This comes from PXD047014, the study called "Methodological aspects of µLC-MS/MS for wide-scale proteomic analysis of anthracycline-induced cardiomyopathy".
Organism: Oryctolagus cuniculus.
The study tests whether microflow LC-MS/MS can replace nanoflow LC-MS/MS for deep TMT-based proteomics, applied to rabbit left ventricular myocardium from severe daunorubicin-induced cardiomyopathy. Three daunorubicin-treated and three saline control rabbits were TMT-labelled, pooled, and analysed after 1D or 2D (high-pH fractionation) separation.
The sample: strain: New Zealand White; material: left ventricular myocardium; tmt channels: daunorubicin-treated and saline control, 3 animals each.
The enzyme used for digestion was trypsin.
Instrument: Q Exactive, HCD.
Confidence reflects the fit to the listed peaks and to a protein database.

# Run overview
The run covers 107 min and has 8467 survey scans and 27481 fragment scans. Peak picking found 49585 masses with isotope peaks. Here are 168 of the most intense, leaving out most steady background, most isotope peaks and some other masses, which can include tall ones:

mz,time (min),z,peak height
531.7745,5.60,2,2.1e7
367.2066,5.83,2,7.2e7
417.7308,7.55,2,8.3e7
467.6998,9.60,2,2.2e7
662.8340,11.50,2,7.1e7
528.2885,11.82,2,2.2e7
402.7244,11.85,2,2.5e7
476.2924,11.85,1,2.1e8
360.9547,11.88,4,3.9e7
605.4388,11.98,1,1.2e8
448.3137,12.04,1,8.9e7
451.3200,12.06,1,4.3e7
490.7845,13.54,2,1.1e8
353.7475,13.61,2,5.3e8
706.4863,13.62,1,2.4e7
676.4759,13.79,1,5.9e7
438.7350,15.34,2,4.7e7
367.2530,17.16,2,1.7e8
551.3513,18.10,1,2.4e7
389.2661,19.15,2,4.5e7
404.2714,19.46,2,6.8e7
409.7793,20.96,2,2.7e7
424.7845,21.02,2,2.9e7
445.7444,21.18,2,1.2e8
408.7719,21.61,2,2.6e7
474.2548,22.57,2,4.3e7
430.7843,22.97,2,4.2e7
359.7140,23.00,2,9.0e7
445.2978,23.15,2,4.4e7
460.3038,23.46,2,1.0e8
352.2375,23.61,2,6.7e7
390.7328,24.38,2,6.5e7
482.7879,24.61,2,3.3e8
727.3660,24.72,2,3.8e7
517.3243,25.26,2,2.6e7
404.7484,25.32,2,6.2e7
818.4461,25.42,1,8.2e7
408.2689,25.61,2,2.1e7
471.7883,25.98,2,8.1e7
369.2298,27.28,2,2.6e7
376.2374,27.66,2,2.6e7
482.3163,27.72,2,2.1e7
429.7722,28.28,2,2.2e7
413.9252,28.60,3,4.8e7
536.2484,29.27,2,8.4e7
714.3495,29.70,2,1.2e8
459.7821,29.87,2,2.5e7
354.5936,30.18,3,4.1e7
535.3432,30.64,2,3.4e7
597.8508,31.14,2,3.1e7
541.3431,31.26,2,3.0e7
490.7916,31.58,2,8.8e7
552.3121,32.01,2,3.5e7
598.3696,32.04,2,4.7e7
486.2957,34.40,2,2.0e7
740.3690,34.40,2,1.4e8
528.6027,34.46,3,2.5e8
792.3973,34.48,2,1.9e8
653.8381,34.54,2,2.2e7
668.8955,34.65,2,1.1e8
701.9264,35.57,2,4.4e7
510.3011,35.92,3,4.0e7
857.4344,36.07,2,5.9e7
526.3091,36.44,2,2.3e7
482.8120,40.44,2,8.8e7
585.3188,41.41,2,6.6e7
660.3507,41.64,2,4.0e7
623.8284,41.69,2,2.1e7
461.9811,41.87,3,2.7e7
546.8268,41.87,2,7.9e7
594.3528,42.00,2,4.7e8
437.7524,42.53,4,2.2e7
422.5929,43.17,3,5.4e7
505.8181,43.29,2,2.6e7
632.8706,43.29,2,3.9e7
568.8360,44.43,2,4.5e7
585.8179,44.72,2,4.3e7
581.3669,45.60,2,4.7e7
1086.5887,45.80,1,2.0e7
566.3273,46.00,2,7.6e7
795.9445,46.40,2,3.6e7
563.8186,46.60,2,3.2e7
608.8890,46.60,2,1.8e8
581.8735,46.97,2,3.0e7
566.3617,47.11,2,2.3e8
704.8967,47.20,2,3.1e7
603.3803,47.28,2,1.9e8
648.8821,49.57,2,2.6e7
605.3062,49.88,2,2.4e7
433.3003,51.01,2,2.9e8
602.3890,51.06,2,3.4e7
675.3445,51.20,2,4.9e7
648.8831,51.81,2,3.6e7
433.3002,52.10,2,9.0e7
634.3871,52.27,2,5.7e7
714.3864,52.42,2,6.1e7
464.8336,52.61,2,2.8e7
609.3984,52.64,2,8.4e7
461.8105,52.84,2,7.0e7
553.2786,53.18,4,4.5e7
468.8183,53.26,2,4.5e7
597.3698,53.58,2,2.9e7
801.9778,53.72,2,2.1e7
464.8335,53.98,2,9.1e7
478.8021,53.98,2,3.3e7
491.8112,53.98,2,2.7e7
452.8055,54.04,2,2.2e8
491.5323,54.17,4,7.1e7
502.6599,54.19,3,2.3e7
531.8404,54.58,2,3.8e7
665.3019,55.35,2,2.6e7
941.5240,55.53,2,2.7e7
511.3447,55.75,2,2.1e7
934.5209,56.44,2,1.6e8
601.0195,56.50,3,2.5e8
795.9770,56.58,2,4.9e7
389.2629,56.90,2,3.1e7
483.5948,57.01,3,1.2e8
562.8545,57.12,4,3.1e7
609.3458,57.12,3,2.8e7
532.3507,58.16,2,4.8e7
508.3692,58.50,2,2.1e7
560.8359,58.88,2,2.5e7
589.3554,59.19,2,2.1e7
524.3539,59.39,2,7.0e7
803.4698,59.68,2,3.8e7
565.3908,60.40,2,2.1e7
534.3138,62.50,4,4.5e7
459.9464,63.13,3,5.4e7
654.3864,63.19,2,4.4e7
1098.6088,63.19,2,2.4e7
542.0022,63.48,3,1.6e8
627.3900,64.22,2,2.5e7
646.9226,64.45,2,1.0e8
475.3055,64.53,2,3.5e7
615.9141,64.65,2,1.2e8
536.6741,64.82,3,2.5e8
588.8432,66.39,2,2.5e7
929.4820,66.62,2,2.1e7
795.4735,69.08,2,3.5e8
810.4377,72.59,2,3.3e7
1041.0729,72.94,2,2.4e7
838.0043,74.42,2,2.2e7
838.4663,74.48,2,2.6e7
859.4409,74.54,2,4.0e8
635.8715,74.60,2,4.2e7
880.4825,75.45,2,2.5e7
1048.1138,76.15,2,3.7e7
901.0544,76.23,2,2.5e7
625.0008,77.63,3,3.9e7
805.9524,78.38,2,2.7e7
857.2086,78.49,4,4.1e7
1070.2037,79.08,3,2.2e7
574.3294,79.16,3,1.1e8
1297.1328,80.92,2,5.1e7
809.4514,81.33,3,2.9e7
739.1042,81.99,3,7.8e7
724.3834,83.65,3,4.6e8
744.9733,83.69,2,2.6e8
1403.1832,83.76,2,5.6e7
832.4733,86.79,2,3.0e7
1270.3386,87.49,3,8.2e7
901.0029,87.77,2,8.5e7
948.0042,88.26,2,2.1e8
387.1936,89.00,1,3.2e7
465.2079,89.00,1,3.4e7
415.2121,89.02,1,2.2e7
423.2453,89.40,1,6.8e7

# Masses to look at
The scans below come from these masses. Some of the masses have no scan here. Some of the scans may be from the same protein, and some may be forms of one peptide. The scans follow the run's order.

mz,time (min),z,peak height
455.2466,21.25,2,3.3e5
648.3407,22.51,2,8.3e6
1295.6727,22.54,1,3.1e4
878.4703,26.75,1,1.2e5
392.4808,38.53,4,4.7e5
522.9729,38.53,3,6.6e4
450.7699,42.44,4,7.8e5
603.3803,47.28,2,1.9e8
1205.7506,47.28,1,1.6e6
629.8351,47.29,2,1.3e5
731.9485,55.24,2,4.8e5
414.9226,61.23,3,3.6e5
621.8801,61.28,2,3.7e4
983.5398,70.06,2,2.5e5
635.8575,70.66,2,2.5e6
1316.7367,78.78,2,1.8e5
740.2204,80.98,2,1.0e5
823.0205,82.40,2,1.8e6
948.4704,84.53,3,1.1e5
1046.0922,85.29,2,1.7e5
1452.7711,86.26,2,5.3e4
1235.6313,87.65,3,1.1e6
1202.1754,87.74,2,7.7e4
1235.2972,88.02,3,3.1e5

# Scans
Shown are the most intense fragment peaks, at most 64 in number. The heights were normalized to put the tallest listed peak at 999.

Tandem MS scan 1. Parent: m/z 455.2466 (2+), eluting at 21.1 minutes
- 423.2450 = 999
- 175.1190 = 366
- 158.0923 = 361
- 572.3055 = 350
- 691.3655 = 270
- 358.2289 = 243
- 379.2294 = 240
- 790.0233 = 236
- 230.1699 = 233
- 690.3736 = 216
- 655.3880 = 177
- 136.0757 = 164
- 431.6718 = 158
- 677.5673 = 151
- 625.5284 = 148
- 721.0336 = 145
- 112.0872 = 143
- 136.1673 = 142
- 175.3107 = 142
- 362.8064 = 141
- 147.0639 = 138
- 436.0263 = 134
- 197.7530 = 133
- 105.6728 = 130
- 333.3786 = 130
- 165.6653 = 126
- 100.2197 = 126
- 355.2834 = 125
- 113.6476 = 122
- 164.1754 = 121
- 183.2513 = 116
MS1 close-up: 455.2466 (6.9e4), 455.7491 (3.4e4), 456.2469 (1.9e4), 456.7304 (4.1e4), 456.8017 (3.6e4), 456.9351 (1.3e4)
Interpreted peaks: -
Leading candidate: no confident match

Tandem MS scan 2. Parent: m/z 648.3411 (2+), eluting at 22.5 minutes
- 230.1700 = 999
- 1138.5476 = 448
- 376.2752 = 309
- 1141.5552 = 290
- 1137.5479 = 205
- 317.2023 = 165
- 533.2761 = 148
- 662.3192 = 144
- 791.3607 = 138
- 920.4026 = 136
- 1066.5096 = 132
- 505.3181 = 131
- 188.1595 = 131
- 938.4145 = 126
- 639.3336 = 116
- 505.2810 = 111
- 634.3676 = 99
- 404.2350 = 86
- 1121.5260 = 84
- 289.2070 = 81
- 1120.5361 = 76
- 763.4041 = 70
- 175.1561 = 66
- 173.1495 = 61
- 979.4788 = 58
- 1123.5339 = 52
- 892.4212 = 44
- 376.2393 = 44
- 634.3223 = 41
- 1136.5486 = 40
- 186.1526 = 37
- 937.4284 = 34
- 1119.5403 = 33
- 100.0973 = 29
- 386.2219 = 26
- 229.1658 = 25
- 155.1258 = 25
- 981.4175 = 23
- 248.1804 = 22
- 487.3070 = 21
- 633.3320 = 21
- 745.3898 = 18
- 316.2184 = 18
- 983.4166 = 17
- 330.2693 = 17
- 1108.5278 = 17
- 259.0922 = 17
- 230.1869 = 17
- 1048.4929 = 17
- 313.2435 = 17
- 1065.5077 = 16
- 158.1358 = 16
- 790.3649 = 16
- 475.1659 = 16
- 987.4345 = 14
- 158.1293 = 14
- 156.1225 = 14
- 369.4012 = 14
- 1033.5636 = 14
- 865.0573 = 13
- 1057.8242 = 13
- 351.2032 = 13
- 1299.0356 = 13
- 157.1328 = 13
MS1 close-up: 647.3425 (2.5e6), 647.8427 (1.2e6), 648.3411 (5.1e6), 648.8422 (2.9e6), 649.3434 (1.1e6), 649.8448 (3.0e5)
Interpreted peaks: [(376.2752, "y(1) +K[+229.1629]"), (505.3181, "y(2) +E"), (763.4041, "y(4) +EE"), (979.4788, "y(6) +SE"), (317.2023, "b(1) +[+229.1629]-S"), (404.2350, "b(2) +S"), (533.2761, "b(3) +E"), (662.3192, "b(4) +E"), (791.3607, "b(5) +E"), (920.4026, "b(6) +E"), (487.3070, "y(2)-H2O"), (745.3898, "y(4)-H2O"), (386.2219, "b(2)-H2O"), (289.2070, "a(1)"), (376.2393, "a(2)"), (505.2810, "a(3)"), (634.3223, "a(4)"), (639.3336, "precursor-H2O++"), (475.1659, "int SEEE"), (230.1700, "whole tag")]
Leading candidate: [+229.1629]-SSEEEEK[+229.1629] (0.99)

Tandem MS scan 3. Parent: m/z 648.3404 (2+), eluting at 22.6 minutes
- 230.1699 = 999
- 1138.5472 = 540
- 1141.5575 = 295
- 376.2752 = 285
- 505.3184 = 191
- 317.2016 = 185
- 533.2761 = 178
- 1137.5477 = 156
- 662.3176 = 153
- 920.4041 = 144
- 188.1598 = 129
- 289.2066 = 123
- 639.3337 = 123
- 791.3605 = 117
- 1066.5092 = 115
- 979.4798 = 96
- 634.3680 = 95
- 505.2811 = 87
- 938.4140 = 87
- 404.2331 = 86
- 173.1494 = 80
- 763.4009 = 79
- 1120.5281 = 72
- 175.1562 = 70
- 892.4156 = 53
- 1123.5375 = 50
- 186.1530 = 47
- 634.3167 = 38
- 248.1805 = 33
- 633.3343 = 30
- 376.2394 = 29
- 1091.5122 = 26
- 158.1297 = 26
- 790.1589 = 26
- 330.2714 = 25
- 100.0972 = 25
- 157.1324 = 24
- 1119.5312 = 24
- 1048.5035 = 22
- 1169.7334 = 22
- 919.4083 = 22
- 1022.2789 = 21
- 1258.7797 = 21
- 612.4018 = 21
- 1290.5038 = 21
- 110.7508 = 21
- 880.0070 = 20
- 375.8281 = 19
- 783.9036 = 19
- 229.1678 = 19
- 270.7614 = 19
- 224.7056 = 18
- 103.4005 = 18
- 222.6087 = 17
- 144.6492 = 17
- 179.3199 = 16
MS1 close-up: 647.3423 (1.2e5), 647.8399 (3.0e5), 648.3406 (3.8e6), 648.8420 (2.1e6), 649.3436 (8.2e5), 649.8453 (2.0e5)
Same precursor as scan 2 and at about the same time. Shared peaks include that scan's b(3), b(4), b(5), b(6), y(1), y(2), y(4) and y(6).
Interpreted peaks: [(376.2752, "y(1) +K[+229.1629]"), (505.3184, "y(2) +E"), (763.4009, "y(4) +EE"), (979.4798, "y(6) +SE"), (317.2016, "b(1) +[+229.1629]-S"), (404.2331, "b(2) +S"), (533.2761, "b(3) +E"), (662.3176, "b(4) +E"), (791.3605, "b(5) +E"), (920.4041, "b(6) +E"), (289.2066, "a(1)"), (376.2394, "a(2)"), (505.2811, "a(3)"), (639.3337, "precursor-H2O++"), (230.1699, "whole tag")]
Leading candidate: [+229.1629]-SSEEEEK[+229.1629] (0.99)

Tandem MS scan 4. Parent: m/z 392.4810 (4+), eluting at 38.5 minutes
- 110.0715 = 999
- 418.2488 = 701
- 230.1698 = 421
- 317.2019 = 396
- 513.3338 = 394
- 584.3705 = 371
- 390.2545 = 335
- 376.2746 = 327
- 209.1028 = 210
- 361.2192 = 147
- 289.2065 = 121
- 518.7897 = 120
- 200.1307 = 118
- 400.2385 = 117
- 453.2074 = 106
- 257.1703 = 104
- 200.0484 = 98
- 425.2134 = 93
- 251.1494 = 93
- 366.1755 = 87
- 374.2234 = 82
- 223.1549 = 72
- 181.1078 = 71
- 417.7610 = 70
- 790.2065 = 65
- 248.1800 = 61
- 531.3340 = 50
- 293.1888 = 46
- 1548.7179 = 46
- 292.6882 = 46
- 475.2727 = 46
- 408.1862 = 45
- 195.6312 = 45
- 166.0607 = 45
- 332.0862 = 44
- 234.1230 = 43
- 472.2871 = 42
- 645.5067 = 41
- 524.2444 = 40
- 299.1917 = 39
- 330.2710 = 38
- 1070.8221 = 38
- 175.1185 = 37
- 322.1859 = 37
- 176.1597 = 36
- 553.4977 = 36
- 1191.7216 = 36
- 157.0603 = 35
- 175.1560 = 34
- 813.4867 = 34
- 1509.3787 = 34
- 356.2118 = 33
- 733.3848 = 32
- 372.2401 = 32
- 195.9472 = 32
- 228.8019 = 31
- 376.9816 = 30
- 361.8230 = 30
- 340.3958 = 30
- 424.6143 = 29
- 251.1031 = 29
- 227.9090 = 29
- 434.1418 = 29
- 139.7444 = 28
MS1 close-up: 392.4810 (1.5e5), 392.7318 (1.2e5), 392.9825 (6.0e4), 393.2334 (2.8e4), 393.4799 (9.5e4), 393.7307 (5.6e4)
Interpreted peaks: [(376.2746, "y(1) +K[+229.1629]"), (513.3338, "y(2) +H"), (257.1703, "y(2)++"), (584.3705, "y(3) +A"), (292.6882, "y(3)++"), (361.2192, "y(4)++ +H"), (417.7610, "y(5)++ +L"), (475.2727, "y(6)++ +D"), (518.7897, "y(7)++ +S"), (317.2019, "b(1) +[+229.1629]-S"), (418.2488, "b(2) +T"), (531.3340, "b(3) +L"), (733.3848, "b(5) +SD"), (400.2385, "b(2)-H2O"), (289.2065, "a(1)"), (390.2545, "a(2)"), (181.1078, "int HA-CO"), (209.1028, "int HA"), (223.1549, "int LH-CO"), (251.1494, "int LH"), (322.1859, "int LHA"), (366.1755, "int DLH"), (453.2074, "int SDLH"), (110.0715, "immonium H"), (230.1698, "whole tag")]
Leading candidate: [+229.1629]-STLSDLHAHK[+229.1629] (0.99)

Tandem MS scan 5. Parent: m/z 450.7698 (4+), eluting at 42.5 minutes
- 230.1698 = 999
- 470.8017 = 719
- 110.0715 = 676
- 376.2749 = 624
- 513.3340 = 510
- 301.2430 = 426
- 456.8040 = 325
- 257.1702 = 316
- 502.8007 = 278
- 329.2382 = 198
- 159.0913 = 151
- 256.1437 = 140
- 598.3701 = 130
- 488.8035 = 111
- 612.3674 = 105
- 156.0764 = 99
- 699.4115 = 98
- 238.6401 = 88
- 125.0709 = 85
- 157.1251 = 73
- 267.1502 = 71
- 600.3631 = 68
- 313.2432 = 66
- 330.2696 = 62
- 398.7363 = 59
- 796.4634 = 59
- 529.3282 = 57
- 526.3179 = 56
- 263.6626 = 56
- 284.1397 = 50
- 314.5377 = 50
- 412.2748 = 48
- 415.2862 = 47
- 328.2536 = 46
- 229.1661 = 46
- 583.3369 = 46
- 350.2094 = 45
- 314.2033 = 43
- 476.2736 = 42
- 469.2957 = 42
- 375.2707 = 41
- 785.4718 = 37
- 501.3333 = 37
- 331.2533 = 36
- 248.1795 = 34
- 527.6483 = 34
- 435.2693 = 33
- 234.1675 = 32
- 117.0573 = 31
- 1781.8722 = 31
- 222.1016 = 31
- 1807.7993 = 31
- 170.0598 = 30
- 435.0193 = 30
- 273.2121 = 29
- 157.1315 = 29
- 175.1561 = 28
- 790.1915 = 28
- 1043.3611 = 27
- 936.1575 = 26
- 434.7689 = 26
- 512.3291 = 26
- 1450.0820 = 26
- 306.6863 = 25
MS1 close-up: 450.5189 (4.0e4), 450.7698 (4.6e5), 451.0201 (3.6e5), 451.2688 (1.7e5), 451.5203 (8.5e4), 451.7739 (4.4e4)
Interpreted peaks: [(376.2749, "y(1) +K[+229.1629]"), (513.3340, "y(2) +H"), (257.1702, "y(2)++"), (699.4115, "y(3) +W"), (350.2094, "y(3)++"), (796.4634, "y(4) +P"), (398.7363, "y(4)++"), (329.2382, "b(1) +[+229.1629]-V"), (476.2736, "b(2) +M[+15.9949]"), (502.8007, "b(6)++"), (412.2748, "b(2)-CH4SO"), (469.2957, "b(3)-CH4SO"), (526.3179, "b(4)-CH4SO"), (583.3369, "b(5)-CH4SO"), (301.2430, "a(1)"), (434.7689, "precursor-CH4SO++++"), (256.1437, "int PW-CO"), (284.1397, "int PW"), (415.2862, "int GK[+229.1629]"), (529.3282, "int GGGK[+229.1629]"), (110.0715, "immonium H"), (159.0913, "immonium W"), (230.1698, "whole tag"), (435.0193, "precursor-CH4SO++++ 13C"), (435.2693, "precursor-CH4SO++++ 13C2")]
Leading candidate: [+229.1629]-VM[+15.9949]GGGK[+229.1629]PWHK[+229.1629] (0.99)

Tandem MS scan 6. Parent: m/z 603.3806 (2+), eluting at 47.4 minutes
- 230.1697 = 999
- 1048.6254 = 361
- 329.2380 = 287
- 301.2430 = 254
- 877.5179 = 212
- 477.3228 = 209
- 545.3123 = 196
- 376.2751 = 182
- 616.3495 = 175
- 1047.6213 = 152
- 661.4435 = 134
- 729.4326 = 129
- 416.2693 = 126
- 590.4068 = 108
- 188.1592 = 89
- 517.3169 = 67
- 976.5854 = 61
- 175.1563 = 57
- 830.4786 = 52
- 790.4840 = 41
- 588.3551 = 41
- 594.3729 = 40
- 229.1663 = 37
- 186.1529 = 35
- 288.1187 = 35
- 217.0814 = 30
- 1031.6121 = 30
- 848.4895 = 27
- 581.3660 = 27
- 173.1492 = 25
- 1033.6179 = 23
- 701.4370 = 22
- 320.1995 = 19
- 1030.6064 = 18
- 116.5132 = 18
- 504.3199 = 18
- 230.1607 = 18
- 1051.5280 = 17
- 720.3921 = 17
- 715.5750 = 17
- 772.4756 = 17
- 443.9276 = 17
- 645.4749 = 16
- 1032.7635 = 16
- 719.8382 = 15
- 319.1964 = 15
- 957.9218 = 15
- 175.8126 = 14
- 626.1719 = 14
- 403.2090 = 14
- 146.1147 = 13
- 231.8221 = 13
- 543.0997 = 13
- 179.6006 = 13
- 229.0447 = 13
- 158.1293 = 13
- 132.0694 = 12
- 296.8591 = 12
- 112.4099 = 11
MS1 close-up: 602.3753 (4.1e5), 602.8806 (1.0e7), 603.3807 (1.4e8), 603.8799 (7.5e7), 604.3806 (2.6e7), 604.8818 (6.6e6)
Interpreted peaks: [(376.2751, "y(1) +K[+229.1629]"), (477.3228, "y(2) +T"), (590.4068, "y(3) +L"), (661.4435, "y(4) +A"), (790.4840, "y(5) +E"), (877.5179, "y(6) +S"), (329.2380, "b(1) +[+229.1629]-V"), (416.2693, "b(2) +S"), (545.3123, "b(3) +E"), (616.3495, "b(4) +A"), (729.4326, "b(5) +L"), (830.4786, "b(6) +T"), (772.4756, "y(5)-H2O"), (301.2430, "a(1)"), (517.3169, "a(3)"), (588.3551, "a(4)"), (701.4370, "a(5)"), (594.3729, "precursor-H2O++"), (217.0814, "int SE"), (288.1187, "int SEA"), (230.1697, "whole tag")]
Leading candidate: [+229.1629]-VSEALTK[+229.1629] (0.99)

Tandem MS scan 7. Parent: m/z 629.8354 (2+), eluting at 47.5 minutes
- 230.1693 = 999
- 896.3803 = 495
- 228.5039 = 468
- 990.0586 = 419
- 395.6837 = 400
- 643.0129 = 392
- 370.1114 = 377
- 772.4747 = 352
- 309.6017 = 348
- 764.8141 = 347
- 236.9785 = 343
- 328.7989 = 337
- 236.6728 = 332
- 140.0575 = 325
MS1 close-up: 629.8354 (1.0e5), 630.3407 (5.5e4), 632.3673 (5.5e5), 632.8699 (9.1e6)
Interpreted peaks: -
Leading candidate: not identified

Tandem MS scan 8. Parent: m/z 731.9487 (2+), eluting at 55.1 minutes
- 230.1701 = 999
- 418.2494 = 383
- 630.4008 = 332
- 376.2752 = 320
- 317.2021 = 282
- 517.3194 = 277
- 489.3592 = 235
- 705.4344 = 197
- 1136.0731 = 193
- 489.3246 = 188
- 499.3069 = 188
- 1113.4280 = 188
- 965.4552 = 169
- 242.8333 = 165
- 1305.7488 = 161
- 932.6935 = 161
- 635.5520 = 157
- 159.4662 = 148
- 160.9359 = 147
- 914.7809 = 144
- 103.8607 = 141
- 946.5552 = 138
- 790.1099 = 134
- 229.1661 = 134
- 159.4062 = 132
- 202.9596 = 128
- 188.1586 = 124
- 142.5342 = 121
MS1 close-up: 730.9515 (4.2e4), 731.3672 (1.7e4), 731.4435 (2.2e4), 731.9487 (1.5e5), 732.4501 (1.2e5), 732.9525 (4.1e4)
Interpreted peaks: [(376.2752, "y(1) +K[+229.1629]"), (489.3592, "y(2) +L"), (705.4344, "y(4) +SE"), (317.2021, "b(1) +[+229.1629]-S"), (418.2494, "b(2) +T"), (517.3194, "b(3) +V"), (630.4008, "b(4) +L"), (499.3069, "b(3)-H2O"), (489.3246, "a(3)"), (230.1701, "whole tag")]
Leading candidate: [+229.1629]-STVLQSELK[+229.1629] (0.99)

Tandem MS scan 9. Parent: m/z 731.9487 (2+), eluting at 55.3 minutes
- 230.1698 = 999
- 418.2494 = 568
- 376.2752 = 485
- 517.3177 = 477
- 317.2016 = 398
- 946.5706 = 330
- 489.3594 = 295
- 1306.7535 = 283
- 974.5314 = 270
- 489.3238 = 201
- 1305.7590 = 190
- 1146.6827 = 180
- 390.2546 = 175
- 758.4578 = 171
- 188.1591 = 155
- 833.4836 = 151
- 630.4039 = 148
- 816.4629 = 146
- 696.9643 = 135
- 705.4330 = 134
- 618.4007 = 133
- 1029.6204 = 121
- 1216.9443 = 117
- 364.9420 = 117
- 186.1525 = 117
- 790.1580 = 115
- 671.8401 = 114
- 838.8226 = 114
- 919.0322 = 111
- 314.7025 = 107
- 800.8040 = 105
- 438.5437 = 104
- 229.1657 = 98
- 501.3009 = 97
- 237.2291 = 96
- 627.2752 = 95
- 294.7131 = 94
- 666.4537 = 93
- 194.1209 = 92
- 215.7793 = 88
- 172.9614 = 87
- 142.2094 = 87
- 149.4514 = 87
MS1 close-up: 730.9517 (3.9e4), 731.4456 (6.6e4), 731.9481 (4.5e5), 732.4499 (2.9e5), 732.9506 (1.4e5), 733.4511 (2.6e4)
Same precursor as scan 8 and at about the same time. Recurring here: scan 8's b(1), b(2), b(3), b(4), y(1), y(2) and y(4).
Interpreted peaks: [(376.2752, "y(1) +K[+229.1629]"), (489.3594, "y(2) +L"), (618.4007, "y(3) +E"), (705.4330, "y(4) +S"), (833.4836, "y(5) +Q"), (946.5706, "y(6) +L"), (1146.6827, "y(8) +TV"), (317.2016, "b(1) +[+229.1629]-S"), (418.2494, "b(2) +T"), (517.3177, "b(3) +V"), (630.4039, "b(4) +L"), (758.4578, "b(5) +Q"), (974.5314, "b(7) +SE"), (816.4629, "y(5)-NH3"), (390.2546, "a(2)"), (489.3238, "a(3)"), (230.1698, "whole tag")]
Leading candidate: [+229.1629]-STVLQSELK[+229.1629] (0.99)

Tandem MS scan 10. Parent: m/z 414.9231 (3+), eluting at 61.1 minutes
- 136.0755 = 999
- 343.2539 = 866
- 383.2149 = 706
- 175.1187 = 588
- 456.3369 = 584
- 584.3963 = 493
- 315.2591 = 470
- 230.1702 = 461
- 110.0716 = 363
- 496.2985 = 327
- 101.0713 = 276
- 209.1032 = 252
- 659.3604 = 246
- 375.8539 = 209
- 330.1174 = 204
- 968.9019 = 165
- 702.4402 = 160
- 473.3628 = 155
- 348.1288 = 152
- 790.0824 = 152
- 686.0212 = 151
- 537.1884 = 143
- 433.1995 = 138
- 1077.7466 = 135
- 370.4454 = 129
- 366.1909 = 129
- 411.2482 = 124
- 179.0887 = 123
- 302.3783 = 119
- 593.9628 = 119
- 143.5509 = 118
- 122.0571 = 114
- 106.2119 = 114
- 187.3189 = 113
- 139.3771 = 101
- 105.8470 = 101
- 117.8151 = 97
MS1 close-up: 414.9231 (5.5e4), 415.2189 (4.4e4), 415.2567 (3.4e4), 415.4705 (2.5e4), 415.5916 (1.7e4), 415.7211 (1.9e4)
Interpreted peaks: [(175.1187, "y(1) +R"), (383.2149, "y(3) +AH"), (496.2985, "y(4) +I"), (659.3604, "y(5) +Y"), (343.2539, "b(1) +[+229.1629]-I"), (456.3369, "b(2) +L"), (584.3963, "b(3) +Q"), (366.1909, "y(3)-NH3"), (315.2591, "a(1)"), (209.1032, "int AH"), (101.0713, "immonium Q"), (110.0716, "immonium H"), (136.0755, "immonium Y"), (230.1702, "whole tag")]
Leading candidate: [+229.1629]-ILQYIAHR (0.99)

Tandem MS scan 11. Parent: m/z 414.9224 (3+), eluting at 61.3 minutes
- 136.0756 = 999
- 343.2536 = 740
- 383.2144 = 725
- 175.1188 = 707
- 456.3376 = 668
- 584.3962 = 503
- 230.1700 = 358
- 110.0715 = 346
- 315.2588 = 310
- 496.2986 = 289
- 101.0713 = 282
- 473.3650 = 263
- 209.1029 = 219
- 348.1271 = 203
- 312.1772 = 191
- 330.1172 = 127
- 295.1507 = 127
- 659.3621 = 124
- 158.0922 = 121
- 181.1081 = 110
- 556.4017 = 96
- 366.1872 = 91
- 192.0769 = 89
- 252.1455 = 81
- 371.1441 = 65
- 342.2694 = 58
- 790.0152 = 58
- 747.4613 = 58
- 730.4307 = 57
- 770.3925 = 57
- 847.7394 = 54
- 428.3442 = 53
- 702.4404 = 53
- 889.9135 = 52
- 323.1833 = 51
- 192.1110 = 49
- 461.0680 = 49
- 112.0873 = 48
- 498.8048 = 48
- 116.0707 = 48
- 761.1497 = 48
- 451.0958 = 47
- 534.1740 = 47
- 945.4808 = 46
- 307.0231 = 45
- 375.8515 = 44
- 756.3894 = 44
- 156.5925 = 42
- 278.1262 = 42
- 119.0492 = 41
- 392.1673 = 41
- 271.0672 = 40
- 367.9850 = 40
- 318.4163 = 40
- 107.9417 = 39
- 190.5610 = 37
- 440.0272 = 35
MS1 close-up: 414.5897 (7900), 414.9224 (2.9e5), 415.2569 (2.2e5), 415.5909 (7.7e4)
The same precursor as scan 10 and at about the same time. Shared peaks include that scan's b(1), b(2), b(3), y(1), y(3), y(4) and y(5).
Interpreted peaks: [(175.1188, "y(1) +R"), (312.1772, "y(2) +H"), (156.5925, "y(2)++"), (383.2144, "y(3) +A"), (192.1110, "y(3)++"), (496.2986, "y(4) +I"), (659.3621, "y(5) +Y"), (343.2536, "b(1) +[+229.1629]-I"), (456.3376, "b(2) +L"), (584.3962, "b(3) +Q"), (747.4613, "b(4) +Y"), (158.0922, "y(1)-NH3"), (295.1507, "y(2)-NH3"), (366.1872, "y(3)-NH3"), (770.3925, "y(6)-NH3"), (730.4307, "b(4)-NH3"), (315.2588, "a(1)"), (428.3442, "a(2)"), (556.4017, "a(3)"), (181.1081, "int AH-CO"), (209.1029, "int AH"), (101.0713, "immonium Q"), (110.0715, "immonium H"), (112.0873, "immonium R-NH3"), (136.0756, "immonium Y"), (230.1700, "whole tag")]
Leading candidate: [+229.1629]-ILQYIAHR (0.99)

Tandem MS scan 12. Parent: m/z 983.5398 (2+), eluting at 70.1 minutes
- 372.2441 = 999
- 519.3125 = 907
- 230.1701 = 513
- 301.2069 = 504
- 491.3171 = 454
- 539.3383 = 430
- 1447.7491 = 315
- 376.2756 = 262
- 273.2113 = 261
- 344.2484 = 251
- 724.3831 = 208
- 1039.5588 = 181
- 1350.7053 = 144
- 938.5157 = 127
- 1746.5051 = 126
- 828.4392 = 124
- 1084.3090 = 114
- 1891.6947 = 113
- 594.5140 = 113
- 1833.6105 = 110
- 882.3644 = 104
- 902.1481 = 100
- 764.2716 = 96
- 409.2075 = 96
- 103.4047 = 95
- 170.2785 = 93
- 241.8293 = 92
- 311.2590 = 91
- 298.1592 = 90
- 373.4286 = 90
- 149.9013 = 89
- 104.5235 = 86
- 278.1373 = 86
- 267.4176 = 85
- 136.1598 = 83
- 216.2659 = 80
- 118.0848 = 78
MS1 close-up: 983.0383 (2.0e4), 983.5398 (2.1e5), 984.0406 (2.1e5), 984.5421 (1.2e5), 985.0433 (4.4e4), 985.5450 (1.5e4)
Interpreted peaks: [(376.2756, "y(1) +K[+229.1629]"), (539.3383, "y(2) +Y"), (938.5157, "y(6)"), (1039.5588, "y(7) +T"), (1350.7053, "y(10) +PDV"), (1447.7491, "y(11) +P"), (724.3831, "y(11)++"), (301.2069, "b(1) +[+229.1629]-A"), (372.2441, "b(2) +A"), (519.3125, "b(3) +F"), (828.4392, "b(6) +PPD"), (273.2113, "a(1)"), (344.2484, "a(2)"), (491.3171, "a(3)"), (409.2075, "int PPDV"), (230.1701, "whole tag")]
Leading candidate: [+229.1629]-AAFPPDVTGNLDYK[+229.1629] (0.99)

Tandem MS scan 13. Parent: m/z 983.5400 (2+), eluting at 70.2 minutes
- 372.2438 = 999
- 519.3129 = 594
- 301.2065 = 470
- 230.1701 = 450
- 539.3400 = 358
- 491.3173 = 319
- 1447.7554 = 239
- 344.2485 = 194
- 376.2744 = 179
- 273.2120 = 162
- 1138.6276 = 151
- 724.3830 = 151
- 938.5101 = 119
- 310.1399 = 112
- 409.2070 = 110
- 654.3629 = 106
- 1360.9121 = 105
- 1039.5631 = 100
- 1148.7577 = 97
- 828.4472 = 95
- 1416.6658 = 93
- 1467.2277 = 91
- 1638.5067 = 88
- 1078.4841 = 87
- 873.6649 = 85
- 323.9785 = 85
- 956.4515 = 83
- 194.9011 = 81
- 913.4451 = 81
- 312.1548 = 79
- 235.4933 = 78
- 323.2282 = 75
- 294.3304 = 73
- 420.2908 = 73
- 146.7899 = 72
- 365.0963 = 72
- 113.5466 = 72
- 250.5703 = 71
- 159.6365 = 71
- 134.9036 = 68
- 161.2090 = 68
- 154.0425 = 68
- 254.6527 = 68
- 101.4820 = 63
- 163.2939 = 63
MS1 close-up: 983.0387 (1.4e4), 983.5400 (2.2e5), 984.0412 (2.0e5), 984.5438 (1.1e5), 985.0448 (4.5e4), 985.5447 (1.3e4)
The same precursor as scan 12 and at about the same time. The peaks in common include that scan's b(3), b(6), y(1), y(2), y(6), y(7), y(11) and y(11)++.
Interpreted peaks: [(376.2744, "y(1) +K[+229.1629]"), (539.3400, "y(2) +Y"), (654.3629, "y(3) +D"), (938.5101, "y(6) +GNL"), (1039.5631, "y(7) +T"), (1138.6276, "y(8) +V"), (1447.7554, "y(11) +PPD"), (724.3830, "y(11)++"), (301.2065, "b(1) +[+229.1629]-A"), (372.2438, "b(2) +A"), (519.3129, "b(3) +F"), (828.4472, "b(6) +PPD"), (273.2120, "a(1)"), (344.2485, "a(2)"), (491.3173, "a(3)"), (310.1399, "int PPD"), (312.1548, "int PDV"), (409.2070, "int PPDV"), (230.1701, "whole tag")]
Leading candidate: [+229.1629]-AAFPPDVTGNLDYK[+229.1629] (0.99)

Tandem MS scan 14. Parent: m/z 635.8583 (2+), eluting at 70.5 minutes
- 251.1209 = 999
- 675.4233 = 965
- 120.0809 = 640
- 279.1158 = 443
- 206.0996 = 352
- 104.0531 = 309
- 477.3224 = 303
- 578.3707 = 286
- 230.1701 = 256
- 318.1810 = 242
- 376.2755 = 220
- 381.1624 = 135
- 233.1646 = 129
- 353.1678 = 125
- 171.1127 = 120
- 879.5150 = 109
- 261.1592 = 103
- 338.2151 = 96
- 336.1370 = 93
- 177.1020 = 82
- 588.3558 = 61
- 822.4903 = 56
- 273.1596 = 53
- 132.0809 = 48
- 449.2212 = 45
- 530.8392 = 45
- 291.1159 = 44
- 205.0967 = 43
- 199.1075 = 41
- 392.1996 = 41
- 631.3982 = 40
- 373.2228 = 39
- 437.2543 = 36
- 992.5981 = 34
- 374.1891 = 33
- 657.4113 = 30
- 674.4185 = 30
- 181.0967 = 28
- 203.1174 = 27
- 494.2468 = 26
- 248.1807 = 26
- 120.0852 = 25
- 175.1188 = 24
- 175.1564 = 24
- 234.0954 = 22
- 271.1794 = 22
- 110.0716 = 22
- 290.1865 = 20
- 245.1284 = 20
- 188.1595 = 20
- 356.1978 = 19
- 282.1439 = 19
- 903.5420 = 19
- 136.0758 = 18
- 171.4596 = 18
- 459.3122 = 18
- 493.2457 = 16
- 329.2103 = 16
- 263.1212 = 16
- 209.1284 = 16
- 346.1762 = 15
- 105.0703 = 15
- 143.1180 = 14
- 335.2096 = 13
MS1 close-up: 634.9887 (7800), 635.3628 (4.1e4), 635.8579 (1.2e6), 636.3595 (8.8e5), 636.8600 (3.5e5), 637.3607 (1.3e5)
Interpreted peaks: [(376.2755, "y(1) +K[+229.1629]"), (477.3224, "y(2) +T"), (578.3707, "y(3) +T"), (675.4233, "y(4) +P"), (338.2151, "y(4)++"), (822.4903, "y(5) +F"), (879.5150, "y(6) +G"), (992.5981, "y(7) +L"), (279.1158, "b(2) +MF"), (392.1996, "b(3) +L"), (449.2212, "b(4) +G"), (459.3122, "y(2)-H2O"), (657.4113, "y(4)-H2O"), (329.2103, "y(4)-H2O++"), (374.1891, "b(3)-H2O"), (251.1209, "a(2)"), (143.1180, "int LG-CO"), (171.1127, "int LG"), (177.1020, "int GF-CO"), (181.0967, "int PT-H2O"), (199.1075, "int PT"), (205.0967, "int GF"), (233.1646, "int FL-CO"), (245.1284, "int FP"), (261.1592, "int FL"), (318.1810, "int FLG"), (346.1762, "int FPT"), (104.0531, "immonium M"), (120.0809, "immonium F"), (230.1701, "whole tag")]
Leading candidate: MFLGFPTTK[+229.1629] (0.99)

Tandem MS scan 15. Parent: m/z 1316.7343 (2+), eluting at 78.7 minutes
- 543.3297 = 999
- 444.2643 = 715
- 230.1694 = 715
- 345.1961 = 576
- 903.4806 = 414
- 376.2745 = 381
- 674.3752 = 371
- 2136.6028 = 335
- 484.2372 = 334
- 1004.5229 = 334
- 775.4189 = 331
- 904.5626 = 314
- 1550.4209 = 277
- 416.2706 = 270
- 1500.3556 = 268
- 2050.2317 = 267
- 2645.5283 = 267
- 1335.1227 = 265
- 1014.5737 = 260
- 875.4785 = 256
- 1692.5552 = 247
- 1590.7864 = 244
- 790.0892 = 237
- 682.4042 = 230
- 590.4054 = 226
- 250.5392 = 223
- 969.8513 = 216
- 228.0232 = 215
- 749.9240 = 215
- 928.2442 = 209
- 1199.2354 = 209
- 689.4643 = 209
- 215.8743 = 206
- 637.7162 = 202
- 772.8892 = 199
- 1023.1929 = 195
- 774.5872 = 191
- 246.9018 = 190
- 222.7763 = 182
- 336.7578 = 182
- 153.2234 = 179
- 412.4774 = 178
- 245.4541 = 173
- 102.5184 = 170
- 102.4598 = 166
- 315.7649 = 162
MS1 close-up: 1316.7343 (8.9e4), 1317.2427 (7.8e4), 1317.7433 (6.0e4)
Interpreted peaks: [(376.2745, "y(1) +K[+229.1629]"), (590.4054, "y(3) +TI"), (904.5626, "y(7)"), (345.1961, "b(1) +[+229.1629]-D"), (444.2643, "b(2) +V"), (543.3297, "b(3) +V"), (674.3752, "b(4) +M"), (775.4189, "b(5) +T"), (903.4806, "b(6) +Q"), (1004.5229, "b(7) +T"), (416.2706, "a(2)"), (875.4785, "a(6)"), (484.2372, "int PASVE"), (230.1694, "whole tag")]
Leading candidate: [+229.1629]-DVVMTQTPASVEAAVGGTVTIK[+229.1629] (0.99)

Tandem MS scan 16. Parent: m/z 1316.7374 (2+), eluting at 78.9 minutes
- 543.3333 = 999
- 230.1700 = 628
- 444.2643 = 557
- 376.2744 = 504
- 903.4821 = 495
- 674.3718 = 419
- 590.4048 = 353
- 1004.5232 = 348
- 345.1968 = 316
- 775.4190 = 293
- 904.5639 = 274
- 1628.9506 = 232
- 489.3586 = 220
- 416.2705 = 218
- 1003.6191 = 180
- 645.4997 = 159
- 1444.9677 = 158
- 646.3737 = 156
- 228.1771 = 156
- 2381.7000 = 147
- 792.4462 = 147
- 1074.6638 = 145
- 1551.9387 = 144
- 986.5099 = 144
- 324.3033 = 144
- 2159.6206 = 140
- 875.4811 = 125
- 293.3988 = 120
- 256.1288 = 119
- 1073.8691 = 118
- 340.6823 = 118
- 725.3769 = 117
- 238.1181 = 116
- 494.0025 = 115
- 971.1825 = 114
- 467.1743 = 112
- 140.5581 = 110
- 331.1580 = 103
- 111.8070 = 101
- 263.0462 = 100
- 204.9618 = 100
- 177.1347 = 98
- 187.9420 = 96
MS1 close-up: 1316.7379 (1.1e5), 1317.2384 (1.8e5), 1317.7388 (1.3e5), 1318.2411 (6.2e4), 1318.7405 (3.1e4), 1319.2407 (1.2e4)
Same precursor as scan 15 and at about the same time. Shared peaks include scan 15's b(3), b(4), b(5), b(6), b(7), y(1), y(3) and y(7).
Interpreted peaks: [(376.2744, "y(1) +K[+229.1629]"), (489.3586, "y(2) +I"), (590.4048, "y(3) +T"), (904.5639, "y(7)"), (1074.6638, "y(9) +AV"), (1628.9506, "y(15)"), (345.1968, "b(1) +[+229.1629]-D"), (444.2643, "b(2) +V"), (543.3333, "b(3) +V"), (674.3718, "b(4) +M"), (775.4190, "b(5) +T"), (903.4821, "b(6) +Q"), (1004.5232, "b(7) +T"), (986.5099, "b(7)-H2O"), (416.2705, "a(2)"), (646.3737, "a(4)"), (875.4811, "a(6)"), (238.1181, "int PAS-H2O"), (256.1288, "int PAS"), (331.1580, "int TQT"), (230.1700, "whole tag")]
Leading candidate: [+229.1629]-DVVMTQTPASVEAAVGGTVTIK[+229.1629] (0.99)

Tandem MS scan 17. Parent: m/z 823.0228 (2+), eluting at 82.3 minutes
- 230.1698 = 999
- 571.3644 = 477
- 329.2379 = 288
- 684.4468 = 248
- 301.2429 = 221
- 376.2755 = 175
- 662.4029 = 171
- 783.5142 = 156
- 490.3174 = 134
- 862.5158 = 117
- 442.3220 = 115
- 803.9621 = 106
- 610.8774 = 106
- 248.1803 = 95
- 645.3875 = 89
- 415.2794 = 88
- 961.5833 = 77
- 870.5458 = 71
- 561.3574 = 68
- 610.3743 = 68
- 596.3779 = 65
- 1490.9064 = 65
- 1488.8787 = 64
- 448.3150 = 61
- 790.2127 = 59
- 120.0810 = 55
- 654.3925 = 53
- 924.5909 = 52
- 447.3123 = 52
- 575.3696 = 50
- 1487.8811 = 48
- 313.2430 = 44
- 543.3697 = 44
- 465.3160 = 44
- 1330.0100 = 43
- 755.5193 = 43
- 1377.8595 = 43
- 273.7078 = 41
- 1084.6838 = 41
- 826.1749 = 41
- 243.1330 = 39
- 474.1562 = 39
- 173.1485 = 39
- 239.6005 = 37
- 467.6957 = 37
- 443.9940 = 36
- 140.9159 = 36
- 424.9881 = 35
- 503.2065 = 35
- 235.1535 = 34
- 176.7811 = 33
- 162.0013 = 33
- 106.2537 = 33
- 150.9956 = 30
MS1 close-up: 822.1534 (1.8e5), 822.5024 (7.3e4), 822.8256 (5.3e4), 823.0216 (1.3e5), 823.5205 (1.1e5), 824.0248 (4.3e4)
Interpreted peaks: [(376.2755, "y(1) +K[+229.1629]"), (490.3174, "y(2) +N"), (561.3574, "y(3) +A"), (662.4029, "y(4) +T"), (862.5158, "y(6) +SI"), (961.5833, "y(7) +V"), (329.2379, "b(1) +[+229.1629]-V"), (442.3220, "b(2) +L"), (571.3644, "b(3) +E"), (684.4468, "b(4) +L"), (783.5142, "b(5) +V"), (870.5458, "b(6) +S"), (1084.6838, "b(8) +IT"), (301.2429, "a(1)"), (543.3697, "a(3)"), (755.5193, "a(5)"), (243.1330, "int LE"), (230.1698, "whole tag")]
Leading candidate: [+229.1629]-VLELVSITANK[+229.1629] (0.99)

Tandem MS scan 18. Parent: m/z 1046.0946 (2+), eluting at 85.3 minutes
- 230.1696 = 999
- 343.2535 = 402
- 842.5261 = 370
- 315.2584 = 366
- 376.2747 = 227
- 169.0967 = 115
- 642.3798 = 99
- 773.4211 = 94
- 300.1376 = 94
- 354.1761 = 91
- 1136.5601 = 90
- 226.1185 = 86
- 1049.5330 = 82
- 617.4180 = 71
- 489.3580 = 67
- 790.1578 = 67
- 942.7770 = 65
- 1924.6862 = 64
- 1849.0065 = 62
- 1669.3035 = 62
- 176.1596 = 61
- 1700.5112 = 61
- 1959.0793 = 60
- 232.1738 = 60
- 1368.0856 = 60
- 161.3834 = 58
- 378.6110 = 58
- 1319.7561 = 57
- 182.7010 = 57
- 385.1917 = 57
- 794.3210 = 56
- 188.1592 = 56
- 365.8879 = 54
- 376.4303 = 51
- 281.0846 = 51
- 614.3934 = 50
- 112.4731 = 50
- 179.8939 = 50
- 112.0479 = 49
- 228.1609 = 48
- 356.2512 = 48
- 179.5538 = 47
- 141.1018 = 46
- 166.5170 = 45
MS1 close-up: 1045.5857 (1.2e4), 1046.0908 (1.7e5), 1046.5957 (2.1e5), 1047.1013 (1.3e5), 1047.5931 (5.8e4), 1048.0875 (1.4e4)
Interpreted peaks: [(376.2747, "y(1) +K[+229.1629]"), (489.3580, "y(2) +I"), (617.4180, "y(3) +Q"), (842.5261, "y(5) +PQ"), (343.2535, "b(1) +[+229.1629]-L"), (642.3798, "b(4) +PAM"), (773.4211, "b(5) +M"), (1049.5330, "b(7) +FE"), (1136.5601, "b(8) +S"), (315.2584, "a(1)"), (300.1376, "int PAM"), (354.1761, "int PQQ"), (230.1696, "whole tag")]
Leading candidate: [+229.1629]-LPAMMFESLPQQIK[+229.1629] (0.95)

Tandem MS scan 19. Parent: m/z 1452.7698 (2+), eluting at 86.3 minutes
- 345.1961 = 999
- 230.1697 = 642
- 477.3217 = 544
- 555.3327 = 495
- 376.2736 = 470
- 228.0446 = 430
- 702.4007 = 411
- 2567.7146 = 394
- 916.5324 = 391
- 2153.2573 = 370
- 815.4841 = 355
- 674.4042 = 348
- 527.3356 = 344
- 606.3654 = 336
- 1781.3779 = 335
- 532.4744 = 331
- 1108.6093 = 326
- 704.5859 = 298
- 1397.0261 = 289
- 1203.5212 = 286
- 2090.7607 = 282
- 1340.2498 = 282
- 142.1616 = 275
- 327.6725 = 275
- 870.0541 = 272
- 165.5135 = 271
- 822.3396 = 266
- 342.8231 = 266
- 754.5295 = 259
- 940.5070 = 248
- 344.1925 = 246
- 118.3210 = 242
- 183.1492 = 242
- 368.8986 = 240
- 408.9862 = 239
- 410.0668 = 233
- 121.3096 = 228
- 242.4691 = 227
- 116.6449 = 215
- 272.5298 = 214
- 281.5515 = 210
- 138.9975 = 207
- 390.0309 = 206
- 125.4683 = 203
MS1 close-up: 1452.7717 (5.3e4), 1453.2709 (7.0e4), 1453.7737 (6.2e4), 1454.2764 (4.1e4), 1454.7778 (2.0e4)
Interpreted peaks: [(376.2736, "y(1) +K[+229.1629]"), (477.3217, "y(2) +T"), (606.3654, "y(3) +E"), (1108.6093, "y(7)"), (345.1961, "b(1) +[+229.1629]-D"), (555.3327, "b(3) +PL"), (702.4007, "b(4) +F"), (815.4841, "b(5) +L"), (916.5324, "b(6) +T"), (527.3356, "a(3)"), (674.4042, "a(4)"), (230.1697, "whole tag")]
Leading candidate: [+229.1629]-DPLFLTGVTFPSEYPIYEETK[+229.1629] (0.90)

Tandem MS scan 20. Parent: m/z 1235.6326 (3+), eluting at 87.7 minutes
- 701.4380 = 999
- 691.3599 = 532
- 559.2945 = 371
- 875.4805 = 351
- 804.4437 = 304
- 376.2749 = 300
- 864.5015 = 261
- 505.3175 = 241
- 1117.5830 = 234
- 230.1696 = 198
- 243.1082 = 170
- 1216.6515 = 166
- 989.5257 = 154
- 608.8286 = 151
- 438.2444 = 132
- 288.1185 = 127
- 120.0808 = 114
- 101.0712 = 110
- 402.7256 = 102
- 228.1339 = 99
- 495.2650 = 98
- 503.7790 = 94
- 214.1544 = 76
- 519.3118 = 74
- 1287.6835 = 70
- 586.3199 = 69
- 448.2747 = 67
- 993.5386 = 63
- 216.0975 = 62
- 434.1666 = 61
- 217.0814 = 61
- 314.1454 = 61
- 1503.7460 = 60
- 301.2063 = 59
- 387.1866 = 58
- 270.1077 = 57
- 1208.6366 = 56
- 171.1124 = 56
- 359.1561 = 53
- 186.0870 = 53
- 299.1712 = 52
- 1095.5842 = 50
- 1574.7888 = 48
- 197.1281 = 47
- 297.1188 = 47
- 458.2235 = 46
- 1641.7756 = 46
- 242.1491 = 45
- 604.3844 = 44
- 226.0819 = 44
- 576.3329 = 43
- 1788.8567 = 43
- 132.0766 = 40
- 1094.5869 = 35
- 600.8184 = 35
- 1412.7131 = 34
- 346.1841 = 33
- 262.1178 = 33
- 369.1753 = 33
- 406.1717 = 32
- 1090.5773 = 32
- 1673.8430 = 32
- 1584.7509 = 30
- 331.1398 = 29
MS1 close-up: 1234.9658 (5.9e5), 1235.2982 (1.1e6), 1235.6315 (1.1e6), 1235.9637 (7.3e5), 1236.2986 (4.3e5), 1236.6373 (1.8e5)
Interpreted peaks: [(376.2749, "y(1) +K[+229.1629]"), (505.3175, "y(2) +E"), (604.3844, "y(3) +V"), (701.4380, "y(4) +P"), (864.5015, "y(5) +Y"), (993.5386, "y(6) +E"), (1094.5869, "y(7) +T"), (1208.6366, "y(8) +N"), (1412.7131, "y(10) +GF"), (1641.7756, "y(13) +GGN[+0.9840]"), (1788.8567, "y(14) +F"), (301.2063, "b(1) +[+229.1629]-A"), (448.2747, "b(2) +F"), (519.3118, "b(3) +A"), (576.3329, "b(4) +G"), (691.3599, "b(5) +D"), (804.4437, "b(6) +I"), (875.4805, "b(7) +A"), (989.5257, "b(8) +N"), (1117.5830, "b(9) +Q"), (1216.6515, "b(10) +V"), (1287.6835, "b(11) +A"), (1503.7460, "b(13) +TD"), (1574.7888, "b(14) +A"), (171.1124, "int VA"), (186.0870, "int AN"), (197.1281, "int PV"), (214.1544, "int QI-CO"), (216.0975, "int NT"), (217.0814, "int TD"), (228.1339, "int QV"), (242.1491, "int QI"), (243.1082, "int NQ"), (262.1178, "int FN"), (270.1077, "int ATD-H2O"), (288.1185, "int ATD"), (299.1712, "int IAN"), (314.1454, "int ANQ"), (359.1561, "int ATDA"), (387.1866, "int VATD"), (434.1666, "int N[+0.9840]GFN"), (101.0712, "immonium Q"), (120.0808, "immonium F"), (230.1696, "whole tag"), (1095.5842, "y(7) 13C")]
Leading candidate: [+229.1629]-AFAGDIANQVATDAVQIFGGN[+0.9840]GFNTEYPVEK[+229.1629] with an M+2 precursor (0.90)

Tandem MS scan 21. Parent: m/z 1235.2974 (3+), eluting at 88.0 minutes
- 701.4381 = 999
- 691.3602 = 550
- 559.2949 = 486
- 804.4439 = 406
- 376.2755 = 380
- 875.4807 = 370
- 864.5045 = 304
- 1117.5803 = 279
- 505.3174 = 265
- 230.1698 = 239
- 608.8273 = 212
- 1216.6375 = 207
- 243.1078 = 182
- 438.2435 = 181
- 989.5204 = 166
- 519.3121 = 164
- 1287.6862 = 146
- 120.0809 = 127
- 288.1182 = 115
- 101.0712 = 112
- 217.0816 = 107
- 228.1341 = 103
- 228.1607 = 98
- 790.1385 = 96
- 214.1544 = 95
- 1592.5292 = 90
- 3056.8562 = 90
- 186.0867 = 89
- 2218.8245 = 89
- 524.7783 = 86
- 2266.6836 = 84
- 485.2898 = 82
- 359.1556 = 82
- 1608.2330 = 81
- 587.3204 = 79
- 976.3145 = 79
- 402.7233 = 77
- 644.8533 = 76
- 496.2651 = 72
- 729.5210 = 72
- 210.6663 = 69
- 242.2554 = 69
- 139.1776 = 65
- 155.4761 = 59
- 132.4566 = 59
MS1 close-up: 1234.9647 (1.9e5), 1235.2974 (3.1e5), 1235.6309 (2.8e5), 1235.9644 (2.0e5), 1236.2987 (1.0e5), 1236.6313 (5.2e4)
Interpreted peaks: [(376.2755, "y(1) +K[+229.1629]"), (505.3174, "y(2) +E"), (701.4381, "y(4) +PV"), (864.5045, "y(5) +Y"), (519.3121, "b(3) +[+229.1629]-AFA"), (691.3602, "b(5) +GD"), (804.4439, "b(6) +I"), (875.4807, "b(7) +A"), (989.5204, "b(8) +N"), (1117.5803, "b(9) +Q"), (1287.6862, "b(11) +VA"), (186.0867, "int AN"), (217.0816, "int TD"), (228.1341, "int QV"), (243.1078, "int NQ"), (288.1182, "int ATD"), (359.1556, "int ATDA"), (101.0712, "immonium Q"), (120.0809, "immonium F"), (230.1698, "whole tag")]
Leading candidate: [+229.1629]-AFAGDIANQVATDAVQIFGGN[+0.9840]GFNTEYPVEK[+229.1629] with an M+1 precursor (0.75) or [+229.1629]-AFAGDIANQVATDAVQIFGGNGFN[+0.9840]TEYPVEK[+229.1629] with an M+1 precursor (0.10)

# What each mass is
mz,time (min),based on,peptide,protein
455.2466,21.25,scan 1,unlabelled,-
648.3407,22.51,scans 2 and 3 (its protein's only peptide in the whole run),[+229.1629]-SSEEEEK[+229.1629],Titin (Q9N0H3) (rests on one peptide)
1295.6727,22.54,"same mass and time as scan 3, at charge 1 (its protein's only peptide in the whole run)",[+229.1629]-SSEEEEK[+229.1629],Titin (Q9N0H3) (rests on one peptide)
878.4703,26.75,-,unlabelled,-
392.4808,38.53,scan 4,[+229.1629]-STLSDLHAHK[+229.1629],Hemoglobin subunit alpha-1/2 (P01948) (or a close relative)
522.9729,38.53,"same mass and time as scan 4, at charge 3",[+229.1629]-STLSDLHAHK[+229.1629],Hemoglobin subunit alpha-1/2 (P01948) (or a close relative)
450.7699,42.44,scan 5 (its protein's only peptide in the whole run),[+229.1629]-VM[+15.9949]GGGK[+229.1629]PWHK[+229.1629],CSRP3 (rests on one peptide)
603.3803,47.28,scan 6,[+229.1629]-VSEALTK[+229.1629],Hemoglobin subunit alpha-1/2 (P01948) (or a close relative)
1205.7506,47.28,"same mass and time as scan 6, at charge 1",[+229.1629]-VSEALTK[+229.1629],Hemoglobin subunit alpha-1/2 (P01948) (or a close relative)
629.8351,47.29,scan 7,unlabelled,-
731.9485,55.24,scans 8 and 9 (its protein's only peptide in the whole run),[+229.1629]-STVLQSELK[+229.1629],RABGGTA (rests on one peptide)
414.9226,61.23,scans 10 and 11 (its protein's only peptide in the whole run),[+229.1629]-ILQYIAHR,LACTB2 (rests on one peptide)
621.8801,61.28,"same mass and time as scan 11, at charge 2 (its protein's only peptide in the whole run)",[+229.1629]-ILQYIAHR,LACTB2 (rests on one peptide)
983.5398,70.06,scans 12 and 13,[+229.1629]-AAFPPDVTGNLDYK[+229.1629],MYL2
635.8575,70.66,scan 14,MFLGFPTTK[+229.1629],Hemoglobin subunit alpha-1/2 (P01948) (or a close relative)
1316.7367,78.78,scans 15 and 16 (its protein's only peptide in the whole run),[+229.1629]-DVVMTQTPASVEAAVGGTVTIK[+229.1629],IgG light chain (A0A0C6G5I3) (rests on one peptide)
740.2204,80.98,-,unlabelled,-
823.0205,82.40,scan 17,[+229.1629]-VLELVSITANK[+229.1629],SHMT2
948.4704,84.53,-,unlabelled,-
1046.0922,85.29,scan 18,[+229.1629]-LPAMMFESLPQQIK[+229.1629],INPP4B
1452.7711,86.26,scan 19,[+229.1629]-DPLFLTGVTFPSEYPIYEETK[+229.1629],INPP4B
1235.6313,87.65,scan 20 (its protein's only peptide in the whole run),[+229.1629]-AFAGDIANQVATDAVQIFGGN[+0.9840]GFNTEYPVEK[+229.1629] with an M+2 precursor,ACADM (rests on one peptide)
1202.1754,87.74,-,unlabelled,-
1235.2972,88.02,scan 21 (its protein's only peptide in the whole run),[+229.1629]-AFAGDIANQVATDAVQIFGGN[+0.9840]GFNTEYPVEK[+229.1629] with an M+1 precursor (uncertain),ACADM (rests on one peptide)

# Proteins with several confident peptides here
- Scans 4, 6 and 14: 3 peptides of Hemoglobin subunit alpha-1/2 (P01948). These scans cover residues 33-41, 63-69 and 82-91 of its 142 residues.
- Scans 18 and 19: 2 peptides of phosphatidylinositol-3,4-bisphosphate 4-phosphatase (INPP4B, A0A5F9DH82). These scans cover residues 88-108 and 719-732 of its 936 residues.